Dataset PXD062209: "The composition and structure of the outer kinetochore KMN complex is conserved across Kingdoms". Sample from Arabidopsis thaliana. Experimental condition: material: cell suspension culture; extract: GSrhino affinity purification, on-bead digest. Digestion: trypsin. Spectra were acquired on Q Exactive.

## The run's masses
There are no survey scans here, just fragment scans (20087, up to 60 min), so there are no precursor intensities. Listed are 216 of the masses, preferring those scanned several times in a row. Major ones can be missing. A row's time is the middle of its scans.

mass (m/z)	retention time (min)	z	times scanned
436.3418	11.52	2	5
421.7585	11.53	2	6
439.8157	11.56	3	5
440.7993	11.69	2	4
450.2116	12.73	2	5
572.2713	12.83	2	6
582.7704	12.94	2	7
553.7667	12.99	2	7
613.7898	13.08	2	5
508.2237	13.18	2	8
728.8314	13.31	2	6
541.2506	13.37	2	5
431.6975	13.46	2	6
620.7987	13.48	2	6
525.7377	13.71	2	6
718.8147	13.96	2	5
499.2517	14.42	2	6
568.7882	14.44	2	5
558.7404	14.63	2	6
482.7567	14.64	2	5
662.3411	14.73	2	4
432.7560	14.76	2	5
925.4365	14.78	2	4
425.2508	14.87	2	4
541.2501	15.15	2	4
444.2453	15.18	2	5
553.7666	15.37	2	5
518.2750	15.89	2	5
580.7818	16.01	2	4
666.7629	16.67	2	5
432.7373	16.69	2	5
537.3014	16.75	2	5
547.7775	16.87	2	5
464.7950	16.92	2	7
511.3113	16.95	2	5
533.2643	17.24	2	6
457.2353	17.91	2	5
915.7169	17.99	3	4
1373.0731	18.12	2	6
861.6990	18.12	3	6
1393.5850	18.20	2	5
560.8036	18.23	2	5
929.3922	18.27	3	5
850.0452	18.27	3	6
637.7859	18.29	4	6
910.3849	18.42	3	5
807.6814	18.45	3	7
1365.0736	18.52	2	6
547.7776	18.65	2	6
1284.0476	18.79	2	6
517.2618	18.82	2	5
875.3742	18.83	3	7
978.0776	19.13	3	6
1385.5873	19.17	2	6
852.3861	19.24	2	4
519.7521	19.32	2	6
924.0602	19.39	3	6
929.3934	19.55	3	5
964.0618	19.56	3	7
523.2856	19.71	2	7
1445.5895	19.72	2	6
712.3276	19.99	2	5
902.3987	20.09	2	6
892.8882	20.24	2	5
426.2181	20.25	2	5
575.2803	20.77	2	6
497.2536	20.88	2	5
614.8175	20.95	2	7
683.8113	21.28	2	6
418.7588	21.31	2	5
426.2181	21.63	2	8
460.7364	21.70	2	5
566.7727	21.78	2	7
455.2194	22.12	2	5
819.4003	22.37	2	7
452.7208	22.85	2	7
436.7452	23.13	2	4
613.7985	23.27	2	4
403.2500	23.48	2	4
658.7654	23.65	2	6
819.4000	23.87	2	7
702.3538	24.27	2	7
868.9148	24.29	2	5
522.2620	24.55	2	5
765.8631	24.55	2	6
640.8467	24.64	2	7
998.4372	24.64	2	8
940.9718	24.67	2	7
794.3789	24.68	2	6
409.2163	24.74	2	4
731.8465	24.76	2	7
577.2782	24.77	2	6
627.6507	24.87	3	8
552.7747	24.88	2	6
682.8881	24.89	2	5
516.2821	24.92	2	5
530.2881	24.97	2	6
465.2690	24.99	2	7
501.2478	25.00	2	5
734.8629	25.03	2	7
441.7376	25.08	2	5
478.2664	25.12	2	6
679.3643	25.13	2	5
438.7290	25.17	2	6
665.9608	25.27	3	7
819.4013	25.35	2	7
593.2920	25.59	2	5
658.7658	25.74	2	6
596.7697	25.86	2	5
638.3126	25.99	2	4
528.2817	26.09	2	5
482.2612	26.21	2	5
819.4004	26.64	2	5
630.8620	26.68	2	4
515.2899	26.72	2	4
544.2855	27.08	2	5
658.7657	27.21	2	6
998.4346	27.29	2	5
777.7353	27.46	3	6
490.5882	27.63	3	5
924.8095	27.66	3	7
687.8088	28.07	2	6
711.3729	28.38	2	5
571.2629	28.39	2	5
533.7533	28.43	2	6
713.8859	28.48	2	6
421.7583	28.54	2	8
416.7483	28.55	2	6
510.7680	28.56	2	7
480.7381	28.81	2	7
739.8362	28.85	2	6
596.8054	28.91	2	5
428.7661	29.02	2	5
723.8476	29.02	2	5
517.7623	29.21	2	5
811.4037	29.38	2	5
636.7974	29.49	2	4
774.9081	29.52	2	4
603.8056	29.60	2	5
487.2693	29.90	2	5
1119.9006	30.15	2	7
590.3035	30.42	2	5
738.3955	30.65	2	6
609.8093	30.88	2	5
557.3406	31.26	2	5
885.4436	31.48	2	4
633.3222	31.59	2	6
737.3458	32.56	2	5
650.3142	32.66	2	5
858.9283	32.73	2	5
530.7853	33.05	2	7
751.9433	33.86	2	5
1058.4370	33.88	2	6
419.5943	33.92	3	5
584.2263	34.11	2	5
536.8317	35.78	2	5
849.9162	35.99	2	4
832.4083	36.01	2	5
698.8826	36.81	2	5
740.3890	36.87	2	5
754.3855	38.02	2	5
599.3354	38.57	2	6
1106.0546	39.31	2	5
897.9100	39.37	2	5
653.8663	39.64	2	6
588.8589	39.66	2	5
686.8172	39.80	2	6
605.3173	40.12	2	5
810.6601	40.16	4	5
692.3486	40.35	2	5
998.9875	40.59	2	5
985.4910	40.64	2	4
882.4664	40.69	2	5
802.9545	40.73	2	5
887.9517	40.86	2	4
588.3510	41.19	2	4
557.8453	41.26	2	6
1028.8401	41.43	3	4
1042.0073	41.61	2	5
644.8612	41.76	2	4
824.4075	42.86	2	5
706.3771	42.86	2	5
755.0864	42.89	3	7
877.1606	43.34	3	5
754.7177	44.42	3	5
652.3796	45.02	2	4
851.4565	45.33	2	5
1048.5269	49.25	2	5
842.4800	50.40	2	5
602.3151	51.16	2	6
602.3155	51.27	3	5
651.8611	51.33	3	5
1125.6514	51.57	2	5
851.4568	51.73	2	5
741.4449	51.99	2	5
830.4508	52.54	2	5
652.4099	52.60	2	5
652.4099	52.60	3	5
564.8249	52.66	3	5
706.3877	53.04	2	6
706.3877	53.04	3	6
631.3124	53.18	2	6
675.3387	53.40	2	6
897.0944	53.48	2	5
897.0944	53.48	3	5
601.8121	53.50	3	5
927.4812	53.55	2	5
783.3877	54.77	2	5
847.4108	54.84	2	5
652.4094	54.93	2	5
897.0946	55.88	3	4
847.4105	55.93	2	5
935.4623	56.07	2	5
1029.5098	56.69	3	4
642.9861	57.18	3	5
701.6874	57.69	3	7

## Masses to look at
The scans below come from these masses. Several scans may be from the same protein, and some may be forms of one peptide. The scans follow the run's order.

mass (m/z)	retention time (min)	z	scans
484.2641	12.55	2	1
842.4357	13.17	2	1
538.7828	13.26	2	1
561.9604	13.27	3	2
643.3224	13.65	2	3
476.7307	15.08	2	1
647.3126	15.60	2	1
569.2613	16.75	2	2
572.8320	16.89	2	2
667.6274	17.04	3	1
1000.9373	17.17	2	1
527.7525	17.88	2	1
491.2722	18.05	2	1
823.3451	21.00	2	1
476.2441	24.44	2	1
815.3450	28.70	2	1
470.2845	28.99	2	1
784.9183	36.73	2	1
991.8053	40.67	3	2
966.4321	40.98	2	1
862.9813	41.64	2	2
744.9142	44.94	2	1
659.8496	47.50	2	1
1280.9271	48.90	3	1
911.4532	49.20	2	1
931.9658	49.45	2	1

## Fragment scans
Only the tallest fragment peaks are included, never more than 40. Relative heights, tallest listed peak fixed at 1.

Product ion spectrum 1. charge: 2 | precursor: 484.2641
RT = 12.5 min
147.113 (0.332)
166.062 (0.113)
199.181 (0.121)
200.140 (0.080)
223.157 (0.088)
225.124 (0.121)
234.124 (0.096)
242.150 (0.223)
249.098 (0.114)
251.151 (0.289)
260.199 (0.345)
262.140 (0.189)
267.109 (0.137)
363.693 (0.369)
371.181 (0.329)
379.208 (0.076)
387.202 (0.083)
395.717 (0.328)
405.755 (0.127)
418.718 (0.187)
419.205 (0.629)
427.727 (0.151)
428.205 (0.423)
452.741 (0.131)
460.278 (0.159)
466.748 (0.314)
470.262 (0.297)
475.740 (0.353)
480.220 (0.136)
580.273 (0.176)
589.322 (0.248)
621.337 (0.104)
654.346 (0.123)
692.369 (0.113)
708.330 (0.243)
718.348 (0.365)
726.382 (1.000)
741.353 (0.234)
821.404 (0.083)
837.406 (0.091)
Interpretation: LQHEAELK
Estimated probability: 0.99
Source protein: hypothetical protein (At5g13340, A0A654G0N4)
Peak assignments: 726.382: y6, 419.205: y7-NH3++, 363.693: y6++, 260.199: y2, 147.113: y1, 589.322: y5, 708.330: b6, 242.150: b2, 418.718: y7-H2O++, 460.278: y4, 427.727: y7++, 267.109: int. HE, 225.124: b2-NH3, 249.098: int. HE-H2O, 837.406: y7-NH3, 821.404: b7, 379.208: b3

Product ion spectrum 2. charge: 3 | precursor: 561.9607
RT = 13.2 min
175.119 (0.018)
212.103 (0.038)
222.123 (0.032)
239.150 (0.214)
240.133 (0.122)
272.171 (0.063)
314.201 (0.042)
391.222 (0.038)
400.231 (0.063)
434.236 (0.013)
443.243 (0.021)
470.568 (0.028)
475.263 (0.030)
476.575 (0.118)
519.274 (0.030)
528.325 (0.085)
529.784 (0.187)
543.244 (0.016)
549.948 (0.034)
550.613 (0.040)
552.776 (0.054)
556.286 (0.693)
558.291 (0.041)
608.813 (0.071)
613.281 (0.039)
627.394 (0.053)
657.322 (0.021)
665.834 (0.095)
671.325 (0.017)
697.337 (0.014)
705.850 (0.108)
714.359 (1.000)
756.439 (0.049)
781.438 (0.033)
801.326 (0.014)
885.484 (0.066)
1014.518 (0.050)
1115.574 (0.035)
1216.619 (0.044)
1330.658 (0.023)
Interpretation: QKPNTTEEEVKQPR
Estimated probability: 0.99
Source protein: Expressed protein (At2g15270, Q9SHU9)
Peak assignments: 714.359: y12++, 556.286: precursor-NH3+++, 239.150: b2-H2O, 240.133: b2-NH3, 476.575: y12+++, 705.850: y12-NH3++, 665.834: y11++, 528.325: y4, 608.813: y10++, 885.484: y7, 272.171: y2, 400.231: y3, 627.394: y5, 1014.518: y8, 756.439: y6, 1216.619: y10, 314.201: y5++, 558.291: y9++, 212.103: int. PN, 1115.574: y9, 519.274: y13+++, 1330.658: y11, 443.243: y7++, 657.322: y11-NH3++, 175.119: y1, 543.244: int. PNTTE, 434.236: y7-H2O++

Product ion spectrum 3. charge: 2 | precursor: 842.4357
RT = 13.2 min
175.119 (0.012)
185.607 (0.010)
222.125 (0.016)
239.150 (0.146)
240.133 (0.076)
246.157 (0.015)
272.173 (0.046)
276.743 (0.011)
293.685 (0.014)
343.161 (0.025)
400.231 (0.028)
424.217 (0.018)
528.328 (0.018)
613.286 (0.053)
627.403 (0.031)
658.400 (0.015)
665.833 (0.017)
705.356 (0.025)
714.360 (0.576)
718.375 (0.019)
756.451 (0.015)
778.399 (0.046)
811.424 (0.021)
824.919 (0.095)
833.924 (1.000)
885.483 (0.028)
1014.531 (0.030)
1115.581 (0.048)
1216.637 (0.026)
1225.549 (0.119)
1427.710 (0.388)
The same neutral mass as scan 2, in a different charge state and at about the same time. The peaks in common include scan 2's y5, y6, y7, y8, y9, y10, y11++ and y12++.
Interpretation: QKPNTTEEEVKQPR
Estimated probability: 0.99
Source protein: Expressed protein (At2g15270, Q9SHU9)
Peak assignments: 833.924: precursor-NH3++, 714.360: y12++, 1427.710: y12, 239.150: b2-H2O, 240.133: b2-NH3, 1115.581: y9, 272.173: y2, 778.399: y13++, 627.403: y5, 1014.531: y8, 400.231: y3, 885.483: y7, 1216.637: y10, 705.356: y12-H2O++, 528.328: y4, 665.833: y11++, 756.451: y6, 175.119: y1

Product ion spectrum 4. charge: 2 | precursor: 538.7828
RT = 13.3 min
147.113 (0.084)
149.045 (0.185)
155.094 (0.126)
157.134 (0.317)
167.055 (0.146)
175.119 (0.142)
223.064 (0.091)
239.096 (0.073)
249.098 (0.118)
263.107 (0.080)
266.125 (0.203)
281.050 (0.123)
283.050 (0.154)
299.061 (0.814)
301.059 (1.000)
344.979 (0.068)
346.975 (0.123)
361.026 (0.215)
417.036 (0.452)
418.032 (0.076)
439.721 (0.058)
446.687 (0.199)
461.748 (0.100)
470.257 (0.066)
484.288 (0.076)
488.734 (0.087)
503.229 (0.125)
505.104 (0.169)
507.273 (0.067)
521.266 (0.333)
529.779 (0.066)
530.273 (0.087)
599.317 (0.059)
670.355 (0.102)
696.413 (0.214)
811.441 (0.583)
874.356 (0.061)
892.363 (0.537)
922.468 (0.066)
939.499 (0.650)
Interpretation: HQDSALIHR
Estimated probability: 0.99
Source protein: Ubiquitin carboxyl-terminal hydrolase-related protein (At3g47910, F4JCR3)
Peak assignments: 939.499: y8, 811.441: y7, 696.413: y6, 266.125: b2, 175.119: y1, 249.098: b2-NH3, 530.273: precursor-NH3++, 470.257: y8++, 922.468: y8-NH3, 529.779: precursor-H2O++

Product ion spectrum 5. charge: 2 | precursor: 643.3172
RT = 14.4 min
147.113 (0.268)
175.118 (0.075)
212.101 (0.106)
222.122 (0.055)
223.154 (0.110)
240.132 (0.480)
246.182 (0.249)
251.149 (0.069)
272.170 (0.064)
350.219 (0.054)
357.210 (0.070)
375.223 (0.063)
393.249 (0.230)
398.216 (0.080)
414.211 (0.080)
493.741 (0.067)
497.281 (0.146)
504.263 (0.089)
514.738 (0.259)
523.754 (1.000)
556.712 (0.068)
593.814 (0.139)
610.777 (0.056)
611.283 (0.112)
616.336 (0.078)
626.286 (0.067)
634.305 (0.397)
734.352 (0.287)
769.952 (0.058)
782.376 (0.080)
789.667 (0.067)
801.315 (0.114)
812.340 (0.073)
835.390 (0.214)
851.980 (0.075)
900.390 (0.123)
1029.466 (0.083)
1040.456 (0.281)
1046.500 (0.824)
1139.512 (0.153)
Interpretation: [Gln->pyro-Glu]-QKPNTTEEEVK
Estimated probability: 0.99
Source protein: Expressed protein (At2g15270, Q9SHU9)
Peak assignments: 523.754: y9++, 1046.500: y9, 240.132: b2, 634.305: precursor-H2O++, 734.352: y6, 1040.456: b9, 147.113: y1, 246.182: y2, 835.390: y7, 1139.512: b10, 212.101: int. PN, 504.263: y4, 1029.466: y9-NH3, 782.376: b7, 357.210: y3-H2O, 375.223: y3, 222.122: b2-H2O

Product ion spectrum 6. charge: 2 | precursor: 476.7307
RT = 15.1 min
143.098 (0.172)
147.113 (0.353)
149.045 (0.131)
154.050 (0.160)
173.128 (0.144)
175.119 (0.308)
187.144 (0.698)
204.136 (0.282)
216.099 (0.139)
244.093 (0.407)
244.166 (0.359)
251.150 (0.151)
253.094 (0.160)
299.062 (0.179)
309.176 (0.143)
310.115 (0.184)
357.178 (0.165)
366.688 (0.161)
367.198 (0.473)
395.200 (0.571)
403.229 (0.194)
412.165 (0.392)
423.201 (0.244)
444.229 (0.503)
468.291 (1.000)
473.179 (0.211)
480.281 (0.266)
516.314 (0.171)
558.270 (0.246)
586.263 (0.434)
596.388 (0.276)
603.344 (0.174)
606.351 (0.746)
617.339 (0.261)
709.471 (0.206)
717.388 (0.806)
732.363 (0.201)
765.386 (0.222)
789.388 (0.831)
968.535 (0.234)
Interpretation: YGDHLYGK
Estimated probability: 0.99
Source protein: Vacuolar protein-sorting-associated protein 11 homolog (VPS11, Q9SJ40)
Peak assignments: 789.388: y7, 395.200: y7++, 367.198: y3, 586.263: b5, 147.113: y1, 204.136: y2, 480.281: y4, 617.339: y5, 558.270: a5, 423.201: int. GDHL, 473.179: b4, 732.363: y6, 310.115: int. GDH, 366.688: y6++, 309.176: y5++

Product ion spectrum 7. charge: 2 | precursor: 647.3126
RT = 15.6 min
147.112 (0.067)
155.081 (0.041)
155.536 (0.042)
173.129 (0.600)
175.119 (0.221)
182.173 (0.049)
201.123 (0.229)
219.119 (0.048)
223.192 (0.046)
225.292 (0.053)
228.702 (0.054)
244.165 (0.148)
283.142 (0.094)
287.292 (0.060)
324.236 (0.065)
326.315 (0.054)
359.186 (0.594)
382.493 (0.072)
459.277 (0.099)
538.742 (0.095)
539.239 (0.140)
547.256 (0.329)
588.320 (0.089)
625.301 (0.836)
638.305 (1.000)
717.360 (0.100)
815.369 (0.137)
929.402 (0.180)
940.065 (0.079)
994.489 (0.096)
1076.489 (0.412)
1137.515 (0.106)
Interpretation: TVFNDEEQRR
Estimated probability: 0.98
Source protein: Nucleic acid-binding protein (MGN6.19, F4JXC2)
Peak assignments: 638.305: precursor-H2O++, 173.129: a2, 359.186: y5++, 1076.489: y8-NH3, 547.256: y8++, 201.123: b2, 175.119: y1, 929.402: y7-NH3, 815.369: y6-NH3, 717.360: y5, 459.277: y3, 538.742: y8-NH3++, 588.320: y4

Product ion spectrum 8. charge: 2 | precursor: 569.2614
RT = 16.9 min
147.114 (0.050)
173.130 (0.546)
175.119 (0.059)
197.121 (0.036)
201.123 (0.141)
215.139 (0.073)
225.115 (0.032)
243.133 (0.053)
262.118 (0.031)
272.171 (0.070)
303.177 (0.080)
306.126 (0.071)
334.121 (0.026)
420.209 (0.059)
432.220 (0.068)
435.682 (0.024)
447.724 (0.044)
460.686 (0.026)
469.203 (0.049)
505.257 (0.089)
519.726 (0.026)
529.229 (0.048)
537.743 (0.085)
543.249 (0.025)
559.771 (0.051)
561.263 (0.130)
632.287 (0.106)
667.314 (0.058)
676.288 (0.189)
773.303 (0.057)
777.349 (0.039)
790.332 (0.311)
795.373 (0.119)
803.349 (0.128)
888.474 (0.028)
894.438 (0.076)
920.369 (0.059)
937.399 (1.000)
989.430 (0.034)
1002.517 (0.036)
Relative to scan 7, this peptide measures about 156.10 Da lighter. Shared peaks include that scan's b2 and y1. Shifted by that mass, divided by the ion's charge: that scan's y3 to 303.177 (y2 here), y4 to 432.220 (y3 here), y5 to 561.263 (y4 here), y8++ to 469.203 (y7++ here).
Interpretation: TVFNDEEQR
Estimated probability: 0.99
Source protein: Nucleic acid-binding protein (MGN6.19, F4JXC2)
Peak assignments: 937.399: y7, 173.130: a2, 790.332: y6, 676.288: y5, 201.123: b2, 561.263: y4, 303.177: y2, 432.220: y3, 175.119: y1, 920.369: y7-NH3, 773.303: y6-NH3, 469.203: y7++, 262.118: int. FN, 460.686: y7-NH3++, 543.249: y4-H2O

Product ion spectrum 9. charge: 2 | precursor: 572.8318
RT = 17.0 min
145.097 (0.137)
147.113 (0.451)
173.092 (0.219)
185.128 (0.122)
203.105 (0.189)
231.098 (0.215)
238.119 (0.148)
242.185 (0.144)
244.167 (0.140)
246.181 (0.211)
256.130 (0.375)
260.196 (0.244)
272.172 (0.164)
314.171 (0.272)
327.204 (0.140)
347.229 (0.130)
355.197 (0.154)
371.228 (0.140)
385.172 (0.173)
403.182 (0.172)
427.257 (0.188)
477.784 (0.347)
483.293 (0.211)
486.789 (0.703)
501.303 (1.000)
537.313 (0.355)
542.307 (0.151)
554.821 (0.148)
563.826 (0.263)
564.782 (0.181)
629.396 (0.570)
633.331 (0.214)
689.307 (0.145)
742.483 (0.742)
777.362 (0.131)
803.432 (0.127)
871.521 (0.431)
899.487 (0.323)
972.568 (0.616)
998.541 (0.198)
Interpretation: ATTELKPSAVK
Estimated probability: 0.99
Source protein: hypothetical protein (AT9943_LOCUS9299, A0A7G2EFV0)
Peak assignments: 501.303: y5, 742.483: y7, 486.789: y9++, 972.568: y9, 629.396: y6, 147.113: y1, 871.521: y8, 256.130: b3-H2O, 537.313: y10++, 477.784: y9-H2O++, 899.487: b9, 314.171: b6-NH3++, 563.826: precursor-H2O++, 173.092: b2, 231.098: int. TE, 246.181: y2, 483.293: y5-H2O, 998.541: b10, 427.257: y8-H2O++, 385.172: b4-H2O, 403.182: b4, 355.197: int. PSAV, 242.185: int. LK, 371.228: int. ELK, 145.097: a2

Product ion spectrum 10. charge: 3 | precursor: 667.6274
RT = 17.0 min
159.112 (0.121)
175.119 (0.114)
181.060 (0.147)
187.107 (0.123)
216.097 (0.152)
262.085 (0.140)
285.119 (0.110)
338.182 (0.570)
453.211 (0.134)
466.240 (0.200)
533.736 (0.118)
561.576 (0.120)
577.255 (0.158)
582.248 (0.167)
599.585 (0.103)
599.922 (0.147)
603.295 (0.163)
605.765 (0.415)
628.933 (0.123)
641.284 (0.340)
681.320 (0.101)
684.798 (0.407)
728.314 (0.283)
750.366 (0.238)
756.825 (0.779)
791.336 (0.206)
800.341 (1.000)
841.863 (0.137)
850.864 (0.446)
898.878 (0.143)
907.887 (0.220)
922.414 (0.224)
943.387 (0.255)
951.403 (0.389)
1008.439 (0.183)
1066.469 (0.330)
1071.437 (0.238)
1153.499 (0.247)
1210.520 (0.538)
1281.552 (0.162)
Interpretation: VSNTSGSSAGSGSGDFHQYR
Estimated probability: 0.99
Source protein: Expressed protein (At2g15270, Q9SHU9)
Peak assignments: 800.341: y16++, 756.825: y15++, 338.182: y2, 1210.520: y11, 850.864: y17++, 605.765: y11++, 684.798: y13++, 951.403: y19++, 641.284: y12++, 1066.469: y9, 728.314: y14++, 1153.499: y10, 750.366: y5, 922.414: y7, 907.887: y18++, 791.336: y16-H2O++, 466.240: y3, 603.295: y4, 1281.552: y12, 577.255: y10++, 216.097: int. NT, 898.878: y18-H2O++, 841.863: y17-H2O++, 187.107: b2, 159.112: a2, 533.736: y9++, 175.119: y1
Likely interfering peptide: NM[Oxidation]QDM[Oxidation]VEDYR, 2+, precursor 666.76. Ions: 262.085: b2, 453.211: y3, 582.248: y4, 681.320: y5, 943.387: y7, 1071.437: y8

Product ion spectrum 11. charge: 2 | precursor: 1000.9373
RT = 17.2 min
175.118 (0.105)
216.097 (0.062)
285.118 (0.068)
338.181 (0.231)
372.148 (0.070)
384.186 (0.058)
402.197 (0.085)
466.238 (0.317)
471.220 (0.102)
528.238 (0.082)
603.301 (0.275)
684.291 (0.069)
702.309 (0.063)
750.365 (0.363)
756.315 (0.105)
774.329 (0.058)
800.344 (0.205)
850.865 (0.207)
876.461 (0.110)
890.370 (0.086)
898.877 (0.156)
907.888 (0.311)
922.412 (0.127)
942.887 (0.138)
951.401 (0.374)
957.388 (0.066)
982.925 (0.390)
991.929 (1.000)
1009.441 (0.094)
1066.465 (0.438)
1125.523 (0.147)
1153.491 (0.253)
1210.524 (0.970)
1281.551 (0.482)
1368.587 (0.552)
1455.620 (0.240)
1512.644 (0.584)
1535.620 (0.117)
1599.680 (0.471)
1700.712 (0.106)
Same neutral mass as scan 10, at another charge and at about the same time. Shared peaks include that scan's y9, y10, y11, y12, y16++, y17++, y18++ and y19++.
Interpretation: VSNTSGSSAGSGSGDFHQYR
Estimated probability: 0.99
Source protein: Expressed protein (At2g15270, Q9SHU9)
Peak assignments: 991.929: precursor-H2O++, 1210.524: y11, 1512.644: y15, 1368.587: y13, 1281.551: y12, 1599.680: y16, 1066.465: y9, 951.401: y19++, 750.365: y5, 466.238: y3, 907.888: y18++, 603.301: y4, 1153.491: y10, 1455.620: y14, 338.181: y2, 850.865: y17++, 800.344: y16++, 898.877: y18-H2O++, 942.887: y19-NH3++, 922.412: y7, 1535.620: b17, 1700.712: y17, 175.118: y1, 471.220: b5-H2O, 1009.441: y8, 402.197: b4, 528.238: b6-H2O, 702.309: b8-H2O, 216.097: int. NT, 774.329: b9-NH3, 384.186: b4-H2O

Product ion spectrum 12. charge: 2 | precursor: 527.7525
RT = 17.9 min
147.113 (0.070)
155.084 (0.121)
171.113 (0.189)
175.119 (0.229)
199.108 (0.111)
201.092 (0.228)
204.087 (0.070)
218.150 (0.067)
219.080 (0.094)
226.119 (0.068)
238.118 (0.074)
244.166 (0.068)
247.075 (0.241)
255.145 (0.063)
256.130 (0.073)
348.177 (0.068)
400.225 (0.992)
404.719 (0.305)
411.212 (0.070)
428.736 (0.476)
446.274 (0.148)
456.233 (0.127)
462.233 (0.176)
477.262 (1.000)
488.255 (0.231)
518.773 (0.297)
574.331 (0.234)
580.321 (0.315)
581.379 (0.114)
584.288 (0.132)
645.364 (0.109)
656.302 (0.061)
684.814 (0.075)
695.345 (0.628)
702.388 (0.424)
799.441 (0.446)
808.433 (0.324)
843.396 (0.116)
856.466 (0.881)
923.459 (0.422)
Interpretation: MDIDYNKR
Estimated probability: 0.99
Source protein: Expressed protein (At2g15270, Q9SHU9)
Peak assignments: 695.345: y5, 923.459: y7, 808.433: y6, 580.321: y4, 404.719: y6++, 247.075: b2, 175.119: y1, 462.233: y7++, 219.080: a2, 348.177: y5++
Likely interfering peptide: TPGPGAQSALR, 2+, precursor 527.79. Ions: 199.108: b2, 256.130: b3, 446.274: y4, 574.331: y5, 645.364: y6, 702.388: y7, 799.441: y8, 856.466: y9

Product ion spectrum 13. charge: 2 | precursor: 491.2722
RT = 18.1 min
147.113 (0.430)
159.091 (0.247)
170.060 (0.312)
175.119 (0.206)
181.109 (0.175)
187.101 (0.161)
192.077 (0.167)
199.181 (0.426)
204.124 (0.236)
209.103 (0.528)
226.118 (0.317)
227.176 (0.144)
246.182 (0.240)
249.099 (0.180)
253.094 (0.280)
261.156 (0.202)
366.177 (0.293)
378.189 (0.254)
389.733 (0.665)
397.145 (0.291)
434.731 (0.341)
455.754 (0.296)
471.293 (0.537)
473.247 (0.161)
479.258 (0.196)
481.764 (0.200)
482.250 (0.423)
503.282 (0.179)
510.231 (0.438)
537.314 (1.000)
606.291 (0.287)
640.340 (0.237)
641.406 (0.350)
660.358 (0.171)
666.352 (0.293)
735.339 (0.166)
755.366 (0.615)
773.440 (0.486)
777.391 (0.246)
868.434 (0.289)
Interpretation: AHLEALAEK
Estimated probability: 0.90
Source protein: Ubiquitin carboxyl-terminal hydrolase-related protein (At3g47910, F4JCR3)
Peak assignments: 209.103: b2, 773.440: y7, 147.113: y1, 226.118: b4++, 455.754: y8++, 181.109: a2, 660.358: y6
Likely interfering peptide: LLDHIENK, 2+, precursor 491.27. Ions: 227.176: b2, 261.156: y2, 479.258: b4, 503.282: y4, 640.340: y5, 755.366: y6

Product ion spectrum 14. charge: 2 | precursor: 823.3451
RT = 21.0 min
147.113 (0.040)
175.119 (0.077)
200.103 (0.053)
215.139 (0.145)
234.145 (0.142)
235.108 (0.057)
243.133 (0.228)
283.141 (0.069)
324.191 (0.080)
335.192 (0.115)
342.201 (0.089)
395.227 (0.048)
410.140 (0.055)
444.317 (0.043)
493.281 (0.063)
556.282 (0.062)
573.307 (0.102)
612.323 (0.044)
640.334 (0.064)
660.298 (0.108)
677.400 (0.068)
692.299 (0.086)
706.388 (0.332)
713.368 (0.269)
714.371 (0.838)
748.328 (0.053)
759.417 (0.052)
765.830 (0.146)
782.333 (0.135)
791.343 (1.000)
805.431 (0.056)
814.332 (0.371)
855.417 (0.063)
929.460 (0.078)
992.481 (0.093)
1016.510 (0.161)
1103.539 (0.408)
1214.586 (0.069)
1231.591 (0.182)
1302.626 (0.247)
Interpretation: DFM[Oxidation]EDHNTGTFTSK
Estimated probability: 0.99
Source protein: Nucleic acid-binding protein (MGN6.19, F4JXC2)
Peak assignments: 791.343: precursor-CH4SO++, 814.332: precursor-H2O++, 765.830: y13++, 234.145: y2, 335.192: y3, 660.298: y12-CH4SO++, 992.481: y9, 692.299: y12++, 640.334: y6, 855.417: y8, 235.108: a2, 410.140: b3, 147.113: y1

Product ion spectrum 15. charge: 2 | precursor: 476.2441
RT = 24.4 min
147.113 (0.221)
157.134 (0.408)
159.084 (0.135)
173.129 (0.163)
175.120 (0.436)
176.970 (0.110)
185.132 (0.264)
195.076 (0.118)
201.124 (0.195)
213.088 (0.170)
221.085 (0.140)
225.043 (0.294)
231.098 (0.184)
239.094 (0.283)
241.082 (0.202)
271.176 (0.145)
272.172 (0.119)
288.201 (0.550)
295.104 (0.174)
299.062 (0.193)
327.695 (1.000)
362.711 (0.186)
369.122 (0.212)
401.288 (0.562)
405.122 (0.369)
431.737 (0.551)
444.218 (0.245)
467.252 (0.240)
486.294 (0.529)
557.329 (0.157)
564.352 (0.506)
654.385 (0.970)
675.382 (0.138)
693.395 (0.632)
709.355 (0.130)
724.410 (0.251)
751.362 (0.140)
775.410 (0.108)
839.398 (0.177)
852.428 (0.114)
Interpretation: EEEYIIR
Estimated probability: 0.90
Source protein: SPX domain-containing protein 2 (SPX2, O48781) (or a close relative)
Peak assignments: 693.395: y5, 401.288: y3, 288.201: y2, 564.352: y4, 175.120: y1, 241.082: b2-H2O, 231.098: a2, 271.176: y2-NH3, 675.382: y5-H2O

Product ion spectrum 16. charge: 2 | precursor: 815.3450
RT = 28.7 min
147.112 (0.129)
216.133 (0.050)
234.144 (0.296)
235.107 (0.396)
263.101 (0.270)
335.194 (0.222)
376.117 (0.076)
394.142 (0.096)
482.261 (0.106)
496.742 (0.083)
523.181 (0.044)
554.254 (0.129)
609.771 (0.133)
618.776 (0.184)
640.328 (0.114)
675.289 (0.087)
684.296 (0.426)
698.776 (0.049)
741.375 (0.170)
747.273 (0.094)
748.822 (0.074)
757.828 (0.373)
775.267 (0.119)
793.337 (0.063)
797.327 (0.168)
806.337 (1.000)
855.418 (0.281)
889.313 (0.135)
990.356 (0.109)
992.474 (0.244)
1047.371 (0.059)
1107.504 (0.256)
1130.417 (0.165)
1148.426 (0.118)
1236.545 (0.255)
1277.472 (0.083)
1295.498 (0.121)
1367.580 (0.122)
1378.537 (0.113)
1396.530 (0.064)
Relative to scan 14, the neutral mass is about 16.00 Da lighter. Shared peaks include scan 14's y1, y2, y3, y6, y8 and y9. Moved by the same mass, divided by the ion's charge: that scan's b3 to 394.142, y12++ to 684.296, y13++ to 757.828.
Interpretation: DFMEDHNTGTFTSK
Estimated probability: 0.99
Source protein: Nucleic acid-binding protein (MGN6.19, F4JXC2)
Peak assignments: 806.337: precursor-H2O++, 684.296: y12++, 235.107: a2, 757.828: y13++, 234.144: y2, 855.418: y8, 263.101: b2, 1107.504: y10, 1236.545: y11, 992.474: y9, 335.194: y3, 618.776: y11++, 741.375: y7, 1130.417: b10-H2O, 889.313: b7, 609.771: y11-H2O++, 554.254: y10++, 147.112: y1, 1367.580: y12, 1295.498: b11, 775.267: b6, 1148.426: b10, 640.328: y6, 1378.537: b12-H2O, 990.356: b8, 482.261: y4, 394.142: b3, 747.273: a6, 675.289: y12-H2O++, 1277.472: b11-H2O, 496.742: y9++, 376.117: int. MED, 748.822: y13-H2O++, 1396.530: b12, 1047.371: b9, 216.133: y2-H2O, 698.776: b12++, 523.181: b4

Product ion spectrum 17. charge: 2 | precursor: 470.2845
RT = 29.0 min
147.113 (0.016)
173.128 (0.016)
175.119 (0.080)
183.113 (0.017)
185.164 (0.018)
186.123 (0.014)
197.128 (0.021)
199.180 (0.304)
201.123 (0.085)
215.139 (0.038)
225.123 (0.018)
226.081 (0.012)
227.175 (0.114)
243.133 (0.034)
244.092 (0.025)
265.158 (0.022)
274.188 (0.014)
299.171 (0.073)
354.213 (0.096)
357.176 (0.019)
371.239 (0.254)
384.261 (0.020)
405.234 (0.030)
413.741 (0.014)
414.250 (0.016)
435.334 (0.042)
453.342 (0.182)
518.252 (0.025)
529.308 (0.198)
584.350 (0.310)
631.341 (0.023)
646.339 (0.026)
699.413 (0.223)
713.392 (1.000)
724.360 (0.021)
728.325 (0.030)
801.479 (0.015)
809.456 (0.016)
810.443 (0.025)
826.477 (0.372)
Interpretation: ILENVPVR
Estimated probability: 0.99
Source protein: Expressed protein (At2g15270, Q9SHU9)
Peak assignments: 713.392: y6, 826.477: y7, 584.350: y5, 199.180: a2, 371.239: y3, 227.175: b2, 354.213: y3-NH3, 175.119: y1, 215.139: int. LE-CO, 243.133: int. LE, 244.092: int. EN, 197.128: int. VP, 357.176: int. LEN, 225.123: int. LE-H2O, 809.456: y7-NH3, 274.188: y2, 413.741: y7++, 226.081: int. EN-H2O

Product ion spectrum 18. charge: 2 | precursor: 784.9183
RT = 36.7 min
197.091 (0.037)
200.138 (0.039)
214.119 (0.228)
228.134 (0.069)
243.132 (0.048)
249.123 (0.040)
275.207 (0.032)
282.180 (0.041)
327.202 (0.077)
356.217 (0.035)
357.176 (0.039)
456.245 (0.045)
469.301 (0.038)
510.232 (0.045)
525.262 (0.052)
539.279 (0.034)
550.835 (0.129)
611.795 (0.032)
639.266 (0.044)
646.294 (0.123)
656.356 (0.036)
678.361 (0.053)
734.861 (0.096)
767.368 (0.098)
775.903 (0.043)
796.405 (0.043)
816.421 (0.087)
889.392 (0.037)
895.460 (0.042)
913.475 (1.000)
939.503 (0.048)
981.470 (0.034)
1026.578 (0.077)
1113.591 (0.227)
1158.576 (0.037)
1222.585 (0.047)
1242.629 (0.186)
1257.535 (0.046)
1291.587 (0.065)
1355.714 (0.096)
Interpretation: VNLESLPPWEEKK
Estimated probability: 0.99
Source protein: Nucleic acid-binding protein (MGN6.19, F4JXC2)
Peak assignments: 913.475: y7, 214.119: b2, 1113.591: y9, 1242.629: y10, 767.368: int. PPWEEK, 1355.714: y11, 816.421: y6, 327.202: b3, 228.134: int. NL, 678.361: y11++, 525.262: b5-H2O, 243.132: int. LE, 456.245: b4, 510.232: int. PPWE, 775.903: precursor-H2O++, 895.460: y7-H2O, 357.176: int. NLE, 200.138: int. NL-CO, 197.091: b2-NH3, 656.356: b6, 275.207: y2

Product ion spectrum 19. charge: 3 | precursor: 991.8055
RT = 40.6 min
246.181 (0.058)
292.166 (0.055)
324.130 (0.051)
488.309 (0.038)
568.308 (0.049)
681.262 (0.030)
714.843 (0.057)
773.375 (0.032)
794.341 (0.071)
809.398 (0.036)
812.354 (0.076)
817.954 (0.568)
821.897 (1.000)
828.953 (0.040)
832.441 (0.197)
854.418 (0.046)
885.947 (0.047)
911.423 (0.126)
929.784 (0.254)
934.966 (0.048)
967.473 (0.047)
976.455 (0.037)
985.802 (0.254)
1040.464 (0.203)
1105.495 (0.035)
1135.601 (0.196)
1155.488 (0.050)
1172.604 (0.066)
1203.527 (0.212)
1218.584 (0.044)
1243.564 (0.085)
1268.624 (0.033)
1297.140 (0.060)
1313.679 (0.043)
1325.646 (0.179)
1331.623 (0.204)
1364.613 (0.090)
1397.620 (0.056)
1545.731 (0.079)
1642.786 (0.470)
Interpretation: ADHGGSSSIVEYKPPVMLEDEEDLEVK
Estimated probability: 0.99
Source protein: Expressed protein (At2g15270, Q9SHU9)
Peak assignments: 821.897: y14++, 1642.786: y14, 929.784: y25+++, 985.802: precursor-H2O+++, 1203.527: b12, 1331.623: b13, 1040.464: b11, 1325.646: y24++, 911.423: b10, 1364.613: b25++, 1243.564: b23++, 1545.731: y13, 812.354: b9, 794.341: b9-H2O, 1297.140: y23++, 246.181: y2, 714.843: b14++, 292.166: int. YK, 324.130: b3, 934.966: b18++, 885.947: y15++, 967.473: y16++, 1218.584: y10, 488.309: y4, 976.455: y8, 1105.495: y9, 1268.624: y22++, 773.375: y13++, 681.262: b8-H2O

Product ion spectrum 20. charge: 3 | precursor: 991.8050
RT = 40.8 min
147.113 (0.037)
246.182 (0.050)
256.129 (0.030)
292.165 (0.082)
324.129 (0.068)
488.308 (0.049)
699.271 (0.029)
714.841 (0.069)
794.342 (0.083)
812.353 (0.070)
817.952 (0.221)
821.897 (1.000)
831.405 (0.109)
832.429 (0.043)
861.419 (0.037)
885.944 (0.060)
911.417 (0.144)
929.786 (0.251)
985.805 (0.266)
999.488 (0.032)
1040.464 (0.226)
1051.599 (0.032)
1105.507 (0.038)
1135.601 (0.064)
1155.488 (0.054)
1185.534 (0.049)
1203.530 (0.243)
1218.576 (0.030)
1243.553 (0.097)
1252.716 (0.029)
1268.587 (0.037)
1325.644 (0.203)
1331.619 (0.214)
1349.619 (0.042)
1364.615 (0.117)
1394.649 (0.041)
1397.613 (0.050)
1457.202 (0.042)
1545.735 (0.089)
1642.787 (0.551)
The same precursor as scan 19 and at about the same time. Recurring here: that scan's y4, y10, y13, y14, y14++, y15++, y24++ and y25+++.
Interpretation: ADHGGSSSIVEYKPPVMLEDEEDLEVK
Estimated probability: 0.99
Source protein: Expressed protein (At2g15270, Q9SHU9)
Peak assignments: 821.897: y14++, 1642.787: y14, 985.805: precursor-H2O+++, 929.786: y25+++, 1203.530: b12, 1040.464: b11, 1331.619: b13, 1325.644: y24++, 911.417: b10, 1364.615: b25++, 1243.553: b23++, 1545.735: y13, 794.342: b9-H2O, 292.165: int. YK, 812.353: b9, 714.841: b14++, 324.129: b3, 885.944: y15++, 246.182: y2, 488.308: y4, 1349.619: y11, 861.419: y7, 147.113: y1, 999.488: b19++, 1218.576: y10, 699.271: b8

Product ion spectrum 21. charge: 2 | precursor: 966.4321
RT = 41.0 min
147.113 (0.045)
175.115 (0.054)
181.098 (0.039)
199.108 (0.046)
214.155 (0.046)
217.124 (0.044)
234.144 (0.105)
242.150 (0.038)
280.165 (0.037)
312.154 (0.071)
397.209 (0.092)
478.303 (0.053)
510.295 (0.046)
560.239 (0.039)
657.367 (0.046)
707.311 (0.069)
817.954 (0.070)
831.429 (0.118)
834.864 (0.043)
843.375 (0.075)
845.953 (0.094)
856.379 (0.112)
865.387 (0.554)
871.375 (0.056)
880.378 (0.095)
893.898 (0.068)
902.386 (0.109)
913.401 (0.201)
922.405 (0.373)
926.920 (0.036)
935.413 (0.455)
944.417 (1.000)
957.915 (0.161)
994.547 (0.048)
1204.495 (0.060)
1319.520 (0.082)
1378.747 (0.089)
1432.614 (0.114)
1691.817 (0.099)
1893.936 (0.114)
Interpretation: none found

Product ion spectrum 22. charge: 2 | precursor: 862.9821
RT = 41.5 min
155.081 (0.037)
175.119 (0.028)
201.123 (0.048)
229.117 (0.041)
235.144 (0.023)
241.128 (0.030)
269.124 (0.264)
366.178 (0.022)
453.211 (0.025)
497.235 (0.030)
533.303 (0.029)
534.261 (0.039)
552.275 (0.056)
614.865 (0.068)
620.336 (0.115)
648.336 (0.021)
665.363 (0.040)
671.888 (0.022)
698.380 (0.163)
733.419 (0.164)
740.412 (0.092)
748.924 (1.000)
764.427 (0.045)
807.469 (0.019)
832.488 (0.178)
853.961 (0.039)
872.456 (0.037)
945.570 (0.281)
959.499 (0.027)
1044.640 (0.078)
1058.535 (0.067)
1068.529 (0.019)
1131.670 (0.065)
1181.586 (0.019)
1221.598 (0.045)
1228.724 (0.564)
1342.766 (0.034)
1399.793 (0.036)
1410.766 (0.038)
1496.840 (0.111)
Interpretation: VEPGNPSVLVISSSALR
Estimated probability: 0.99
Source protein: hypothetical protein (AT9943_LOCUS9299, A0A7G2EFV0)
Peak assignments: 748.924: y15++, 1228.724: y12, 945.570: y9, 269.124: int. PGN, 832.488: y8, 733.419: y7, 620.336: y6, 1496.840: y15, 740.412: y15-NH3++, 1044.640: y10, 614.865: y12++, 1131.670: y11, 552.275: int. PGNPSV, 201.123: a2, 229.117: b2, 155.081: int. PG, 1399.793: y14, 1342.766: y13, 497.235: b5, 533.303: y5, 175.119: y1, 453.211: int. PGNPS, 366.178: int. PGNP, 671.888: y13++

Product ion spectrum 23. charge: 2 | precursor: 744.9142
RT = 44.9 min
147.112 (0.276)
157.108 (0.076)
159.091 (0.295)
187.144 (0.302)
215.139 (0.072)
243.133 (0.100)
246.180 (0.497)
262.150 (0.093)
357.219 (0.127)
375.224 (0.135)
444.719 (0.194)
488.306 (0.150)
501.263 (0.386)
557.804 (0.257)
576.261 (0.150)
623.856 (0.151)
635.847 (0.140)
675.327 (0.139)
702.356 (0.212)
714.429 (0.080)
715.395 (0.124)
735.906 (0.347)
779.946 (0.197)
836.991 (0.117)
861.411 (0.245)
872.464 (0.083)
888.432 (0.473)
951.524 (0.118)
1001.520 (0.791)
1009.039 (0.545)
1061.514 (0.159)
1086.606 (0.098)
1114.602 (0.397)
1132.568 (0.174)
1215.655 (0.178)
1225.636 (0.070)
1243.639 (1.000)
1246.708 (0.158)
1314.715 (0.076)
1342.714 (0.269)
Interpretation: RPEFTAWLLEVK
Estimated probability: 0.99
Source protein: Nucleic acid-binding protein (MGN6.19, F4JXC2)
Peak assignments: 1243.639: b10, 1001.520: b8, 246.180: y2, 888.432: b7, 1114.602: b9, 501.263: b8++, 735.906: precursor-H2O++, 159.091: immonium W, 147.112: y1, 1342.714: b11, 557.804: b9++, 702.356: b6, 444.719: b7++, 1215.655: a10, 488.306: y4, 375.224: y3, 243.133: int. LE, 1086.606: a9, 1314.715: y11-H2O, 215.139: int. LE-CO, 1225.636: b10-H2O

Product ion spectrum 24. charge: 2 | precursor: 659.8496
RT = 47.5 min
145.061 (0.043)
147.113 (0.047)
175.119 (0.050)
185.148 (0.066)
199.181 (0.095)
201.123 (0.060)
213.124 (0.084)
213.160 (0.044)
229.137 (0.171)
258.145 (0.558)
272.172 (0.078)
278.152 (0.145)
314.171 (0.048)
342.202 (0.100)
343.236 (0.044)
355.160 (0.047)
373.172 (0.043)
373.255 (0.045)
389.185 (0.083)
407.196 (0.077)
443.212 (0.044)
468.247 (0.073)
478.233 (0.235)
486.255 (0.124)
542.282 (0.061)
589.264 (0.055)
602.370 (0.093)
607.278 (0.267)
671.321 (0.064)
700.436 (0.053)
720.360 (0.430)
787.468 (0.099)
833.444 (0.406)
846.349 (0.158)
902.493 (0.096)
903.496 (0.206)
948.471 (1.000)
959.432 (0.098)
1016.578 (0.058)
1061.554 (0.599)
Interpretation: SGLLDLLEAEMK
Estimated probability: 0.50
Close rivals: SGILDLLEAEMK, 0.50
I/L variants: identical fragment masses.
Source protein: Small ribosomal subunit protein bS20c (AT9943_LOCUS11094, A0A7G2ELT2)
Peak assignments, taking the likeliest candidate: 948.471: y8, 1061.554: y9, 258.145: b3, 720.360: y6, 833.444: y7, 607.278: y5, 478.233: y4, 278.152: y2, 486.255: b5, 342.202: int. LLD, 389.185: y3-H2O, 407.196: y3, 468.247: b5-H2O, 589.264: y5-H2O, 314.171: int. LEA, 147.113: y1, 443.212: int. LEAE, 145.061: b2

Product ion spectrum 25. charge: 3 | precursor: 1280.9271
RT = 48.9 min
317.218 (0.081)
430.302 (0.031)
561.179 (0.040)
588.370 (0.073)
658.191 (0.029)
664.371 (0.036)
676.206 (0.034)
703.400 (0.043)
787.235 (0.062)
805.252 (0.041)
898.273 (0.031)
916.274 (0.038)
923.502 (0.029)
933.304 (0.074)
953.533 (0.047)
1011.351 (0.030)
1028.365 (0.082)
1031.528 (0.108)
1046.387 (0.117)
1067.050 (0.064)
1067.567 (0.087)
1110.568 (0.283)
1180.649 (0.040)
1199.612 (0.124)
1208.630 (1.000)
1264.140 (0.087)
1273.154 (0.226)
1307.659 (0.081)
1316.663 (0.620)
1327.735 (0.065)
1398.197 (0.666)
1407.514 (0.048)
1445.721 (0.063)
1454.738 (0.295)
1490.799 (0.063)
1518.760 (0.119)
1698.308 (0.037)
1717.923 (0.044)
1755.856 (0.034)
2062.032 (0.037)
Interpretation: TDNDDDEQLYSEPVSASEQLNYFLNHLDSAIGIK
Estimated probability: 0.99
Source protein: hypothetical protein (AT9943_LOCUS9299, A0A7G2EFV0)
Peak assignments: 1208.630: y22++, 1398.197: y25++, 1316.663: y24++, 1454.738: y26++, 1110.568: y20++, 1273.154: y23++, 1199.612: y22-H2O++, 1518.760: y27++, 1046.387: b9, 1031.528: y18++, 1264.140: y23-H2O++, 1307.659: y24-H2O++, 317.218: y3, 933.304: b8, 588.370: y6, 1327.735: y12, 1067.050: y19++, 1490.799: y13, 1445.721: y26-H2O++, 787.235: b7-H2O, 1407.514: b12-H2O, 953.533: y9, 1717.923: y15, 703.400: y7, 805.252: b7, 561.179: b5, 916.274: b8-NH3, 2062.032: y18, 1698.308: y30++, 664.371: y12++, 676.206: b6, 430.302: y4, 658.191: b6-H2O, 923.502: y16++

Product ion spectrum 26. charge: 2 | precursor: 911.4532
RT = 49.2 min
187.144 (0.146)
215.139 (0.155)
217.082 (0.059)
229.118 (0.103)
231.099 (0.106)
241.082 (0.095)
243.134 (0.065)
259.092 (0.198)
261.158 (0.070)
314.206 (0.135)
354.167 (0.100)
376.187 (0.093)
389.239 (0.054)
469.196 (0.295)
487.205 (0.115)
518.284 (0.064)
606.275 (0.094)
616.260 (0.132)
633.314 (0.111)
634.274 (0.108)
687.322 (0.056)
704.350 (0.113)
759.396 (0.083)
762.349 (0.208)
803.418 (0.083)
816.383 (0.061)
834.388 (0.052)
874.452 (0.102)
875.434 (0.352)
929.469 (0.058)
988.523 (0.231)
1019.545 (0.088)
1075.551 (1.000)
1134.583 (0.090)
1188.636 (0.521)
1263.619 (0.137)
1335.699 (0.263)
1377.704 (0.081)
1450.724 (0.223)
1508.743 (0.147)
Interpretation: EELDFISLLEDELEK
Estimated probability: 0.99
Source protein: SPX domain-containing protein 2 (SPX2, O48781)
Peak assignments: 1075.551: y9, 1188.636: y10, 875.434: y7, 469.196: b4-H2O, 1335.699: y11, 988.523: y8, 1450.724: y12, 762.349: y6, 259.092: b2, 215.139: int. EL-CO, 314.206: int. ISL, 616.260: b5-H2O, 487.205: b4, 633.314: y5, 634.274: b5, 231.099: a2, 229.118: int. LD, 354.167: b3-H2O, 241.082: b2-H2O, 606.275: a5, 376.187: int. LDF, 261.158: int. FI, 243.134: int. EL, 518.284: y4, 816.383: b7-H2O, 929.469: b8-H2O, 389.239: y3, 834.388: b7

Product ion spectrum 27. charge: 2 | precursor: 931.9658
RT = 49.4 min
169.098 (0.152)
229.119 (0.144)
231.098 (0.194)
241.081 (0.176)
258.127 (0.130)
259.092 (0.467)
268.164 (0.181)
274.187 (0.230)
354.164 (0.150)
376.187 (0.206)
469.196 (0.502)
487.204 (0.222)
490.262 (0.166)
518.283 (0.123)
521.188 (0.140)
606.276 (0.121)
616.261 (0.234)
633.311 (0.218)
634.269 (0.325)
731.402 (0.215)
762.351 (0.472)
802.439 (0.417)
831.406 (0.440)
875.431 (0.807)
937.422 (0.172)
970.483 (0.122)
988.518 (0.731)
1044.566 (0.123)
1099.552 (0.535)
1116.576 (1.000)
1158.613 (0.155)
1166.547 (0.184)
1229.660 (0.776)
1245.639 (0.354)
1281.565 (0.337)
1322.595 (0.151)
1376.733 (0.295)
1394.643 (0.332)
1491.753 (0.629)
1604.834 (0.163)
Interpretation: EEIDFIQLLEDELEK
Estimated probability: 0.99
Source protein: a variant or close relative of SPX domain-containing protein 2 (SPX2, O48781)
Peak assignments: 1116.576: y9, 1229.660: y10, 1491.753: y12, 1099.552: y9-NH3, 469.196: b4-H2O, 762.351: y6, 259.092: b2, 634.269: b5, 1376.733: y11, 616.261: b5-H2O, 487.204: b4, 633.311: y5, 376.187: int. IDF, 231.098: a2, 241.081: b2-H2O, 1604.834: y13, 354.164: b3-H2O, 229.119: int. ID, 518.283: y4, 970.483: b8-H2O, 606.276: a5

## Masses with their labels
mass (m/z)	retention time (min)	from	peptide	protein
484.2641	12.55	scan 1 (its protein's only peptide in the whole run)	LQHEAELK	hypothetical protein (A0A654G0N4) (rests on one peptide)
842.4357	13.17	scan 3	QKPNTTEEEVKQPR	Expressed protein (Q9SHU9)
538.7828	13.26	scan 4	HQDSALIHR	Ubiquitin carboxyl-terminal hydrolase-related protein (F4JCR3)
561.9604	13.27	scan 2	QKPNTTEEEVKQPR	Expressed protein (Q9SHU9)
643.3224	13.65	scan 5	[Gln->pyro-Glu]-QKPNTTEEEVK	Expressed protein (Q9SHU9)
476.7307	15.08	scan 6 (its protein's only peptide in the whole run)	YGDHLYGK	VPS11 (rests on one peptide)
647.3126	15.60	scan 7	TVFNDEEQRR	MGN6.19
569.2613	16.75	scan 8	TVFNDEEQR	MGN6.19
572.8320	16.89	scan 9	ATTELKPSAVK	hypothetical protein (A0A7G2EFV0)
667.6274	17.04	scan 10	VSNTSGSSAGSGSGDFHQYR	Expressed protein (Q9SHU9)
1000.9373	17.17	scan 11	VSNTSGSSAGSGSGDFHQYR	Expressed protein (Q9SHU9)
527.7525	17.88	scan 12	MDIDYNKR	Expressed protein (Q9SHU9)
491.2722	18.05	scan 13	AHLEALAEK	Ubiquitin carboxyl-terminal hydrolase-related protein (F4JCR3)
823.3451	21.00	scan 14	DFM[Oxidation]EDHNTGTFTSK	MGN6.19
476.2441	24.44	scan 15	EEEYIIR	SPX2 (or a close relative)
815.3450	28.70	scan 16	DFMEDHNTGTFTSK	MGN6.19
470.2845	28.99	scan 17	ILENVPVR	Expressed protein (Q9SHU9)
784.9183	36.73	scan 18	VNLESLPPWEEKK	MGN6.19
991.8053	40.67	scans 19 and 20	ADHGGSSSIVEYKPPVMLEDEEDLEVK	Expressed protein (Q9SHU9)
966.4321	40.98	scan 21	unlabelled	-
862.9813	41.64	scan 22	VEPGNPSVLVISSSALR	hypothetical protein (A0A7G2EFV0)
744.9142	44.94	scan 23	RPEFTAWLLEVK	MGN6.19
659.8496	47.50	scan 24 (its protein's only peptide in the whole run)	SGLLDLLEAEMK (I or L uncertain)	Small ribosomal subunit protein bS20c (A0A7G2ELT2) (rests on one peptide)
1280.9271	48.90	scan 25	TDNDDDEQLYSEPVSASEQLNYFLNHLDSAIGIK	hypothetical protein (A0A7G2EFV0)
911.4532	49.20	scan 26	EELDFISLLEDELEK	SPX2
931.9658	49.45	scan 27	EEIDFIQLLEDELEK	a variant or close relative of SPX2

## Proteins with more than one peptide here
- Scans 2, 3, 5, 10, 11, 12, 17, 19 and 20: 6 peptides of Expressed protein (At2g15270, Q9SHU9). These scans cover residues 29-55, 59-86, 99-106 and 146-159 of its 194 residues.
- Scans 4 and 13: 2 peptides of Ubiquitin carboxyl-terminal hydrolase-related protein (At3g47910, F4JCR3). These scans cover residues 86-94 and 907-915 of its 1607 residues.
- Scans 7, 8, 14, 16, 18 and 23: 5 peptides of Nucleic acid-binding protein (MGN6.19, F4JXC2). These scans cover residues 205-216, 218-230, 234-247 and 277-286 of its 351 residues.
- Scans 9, 22 and 25: 3 peptides of hypothetical protein (AT9943_LOCUS9299, A0A7G2EFV0). These scans cover residues 2-12, 61-94 and 148-164 of its 288 residues.
- Scans 15, 26 and 27: 3 peptides of SPX domain-containing protein 2 (SPX2, O48781) or of its close relatives.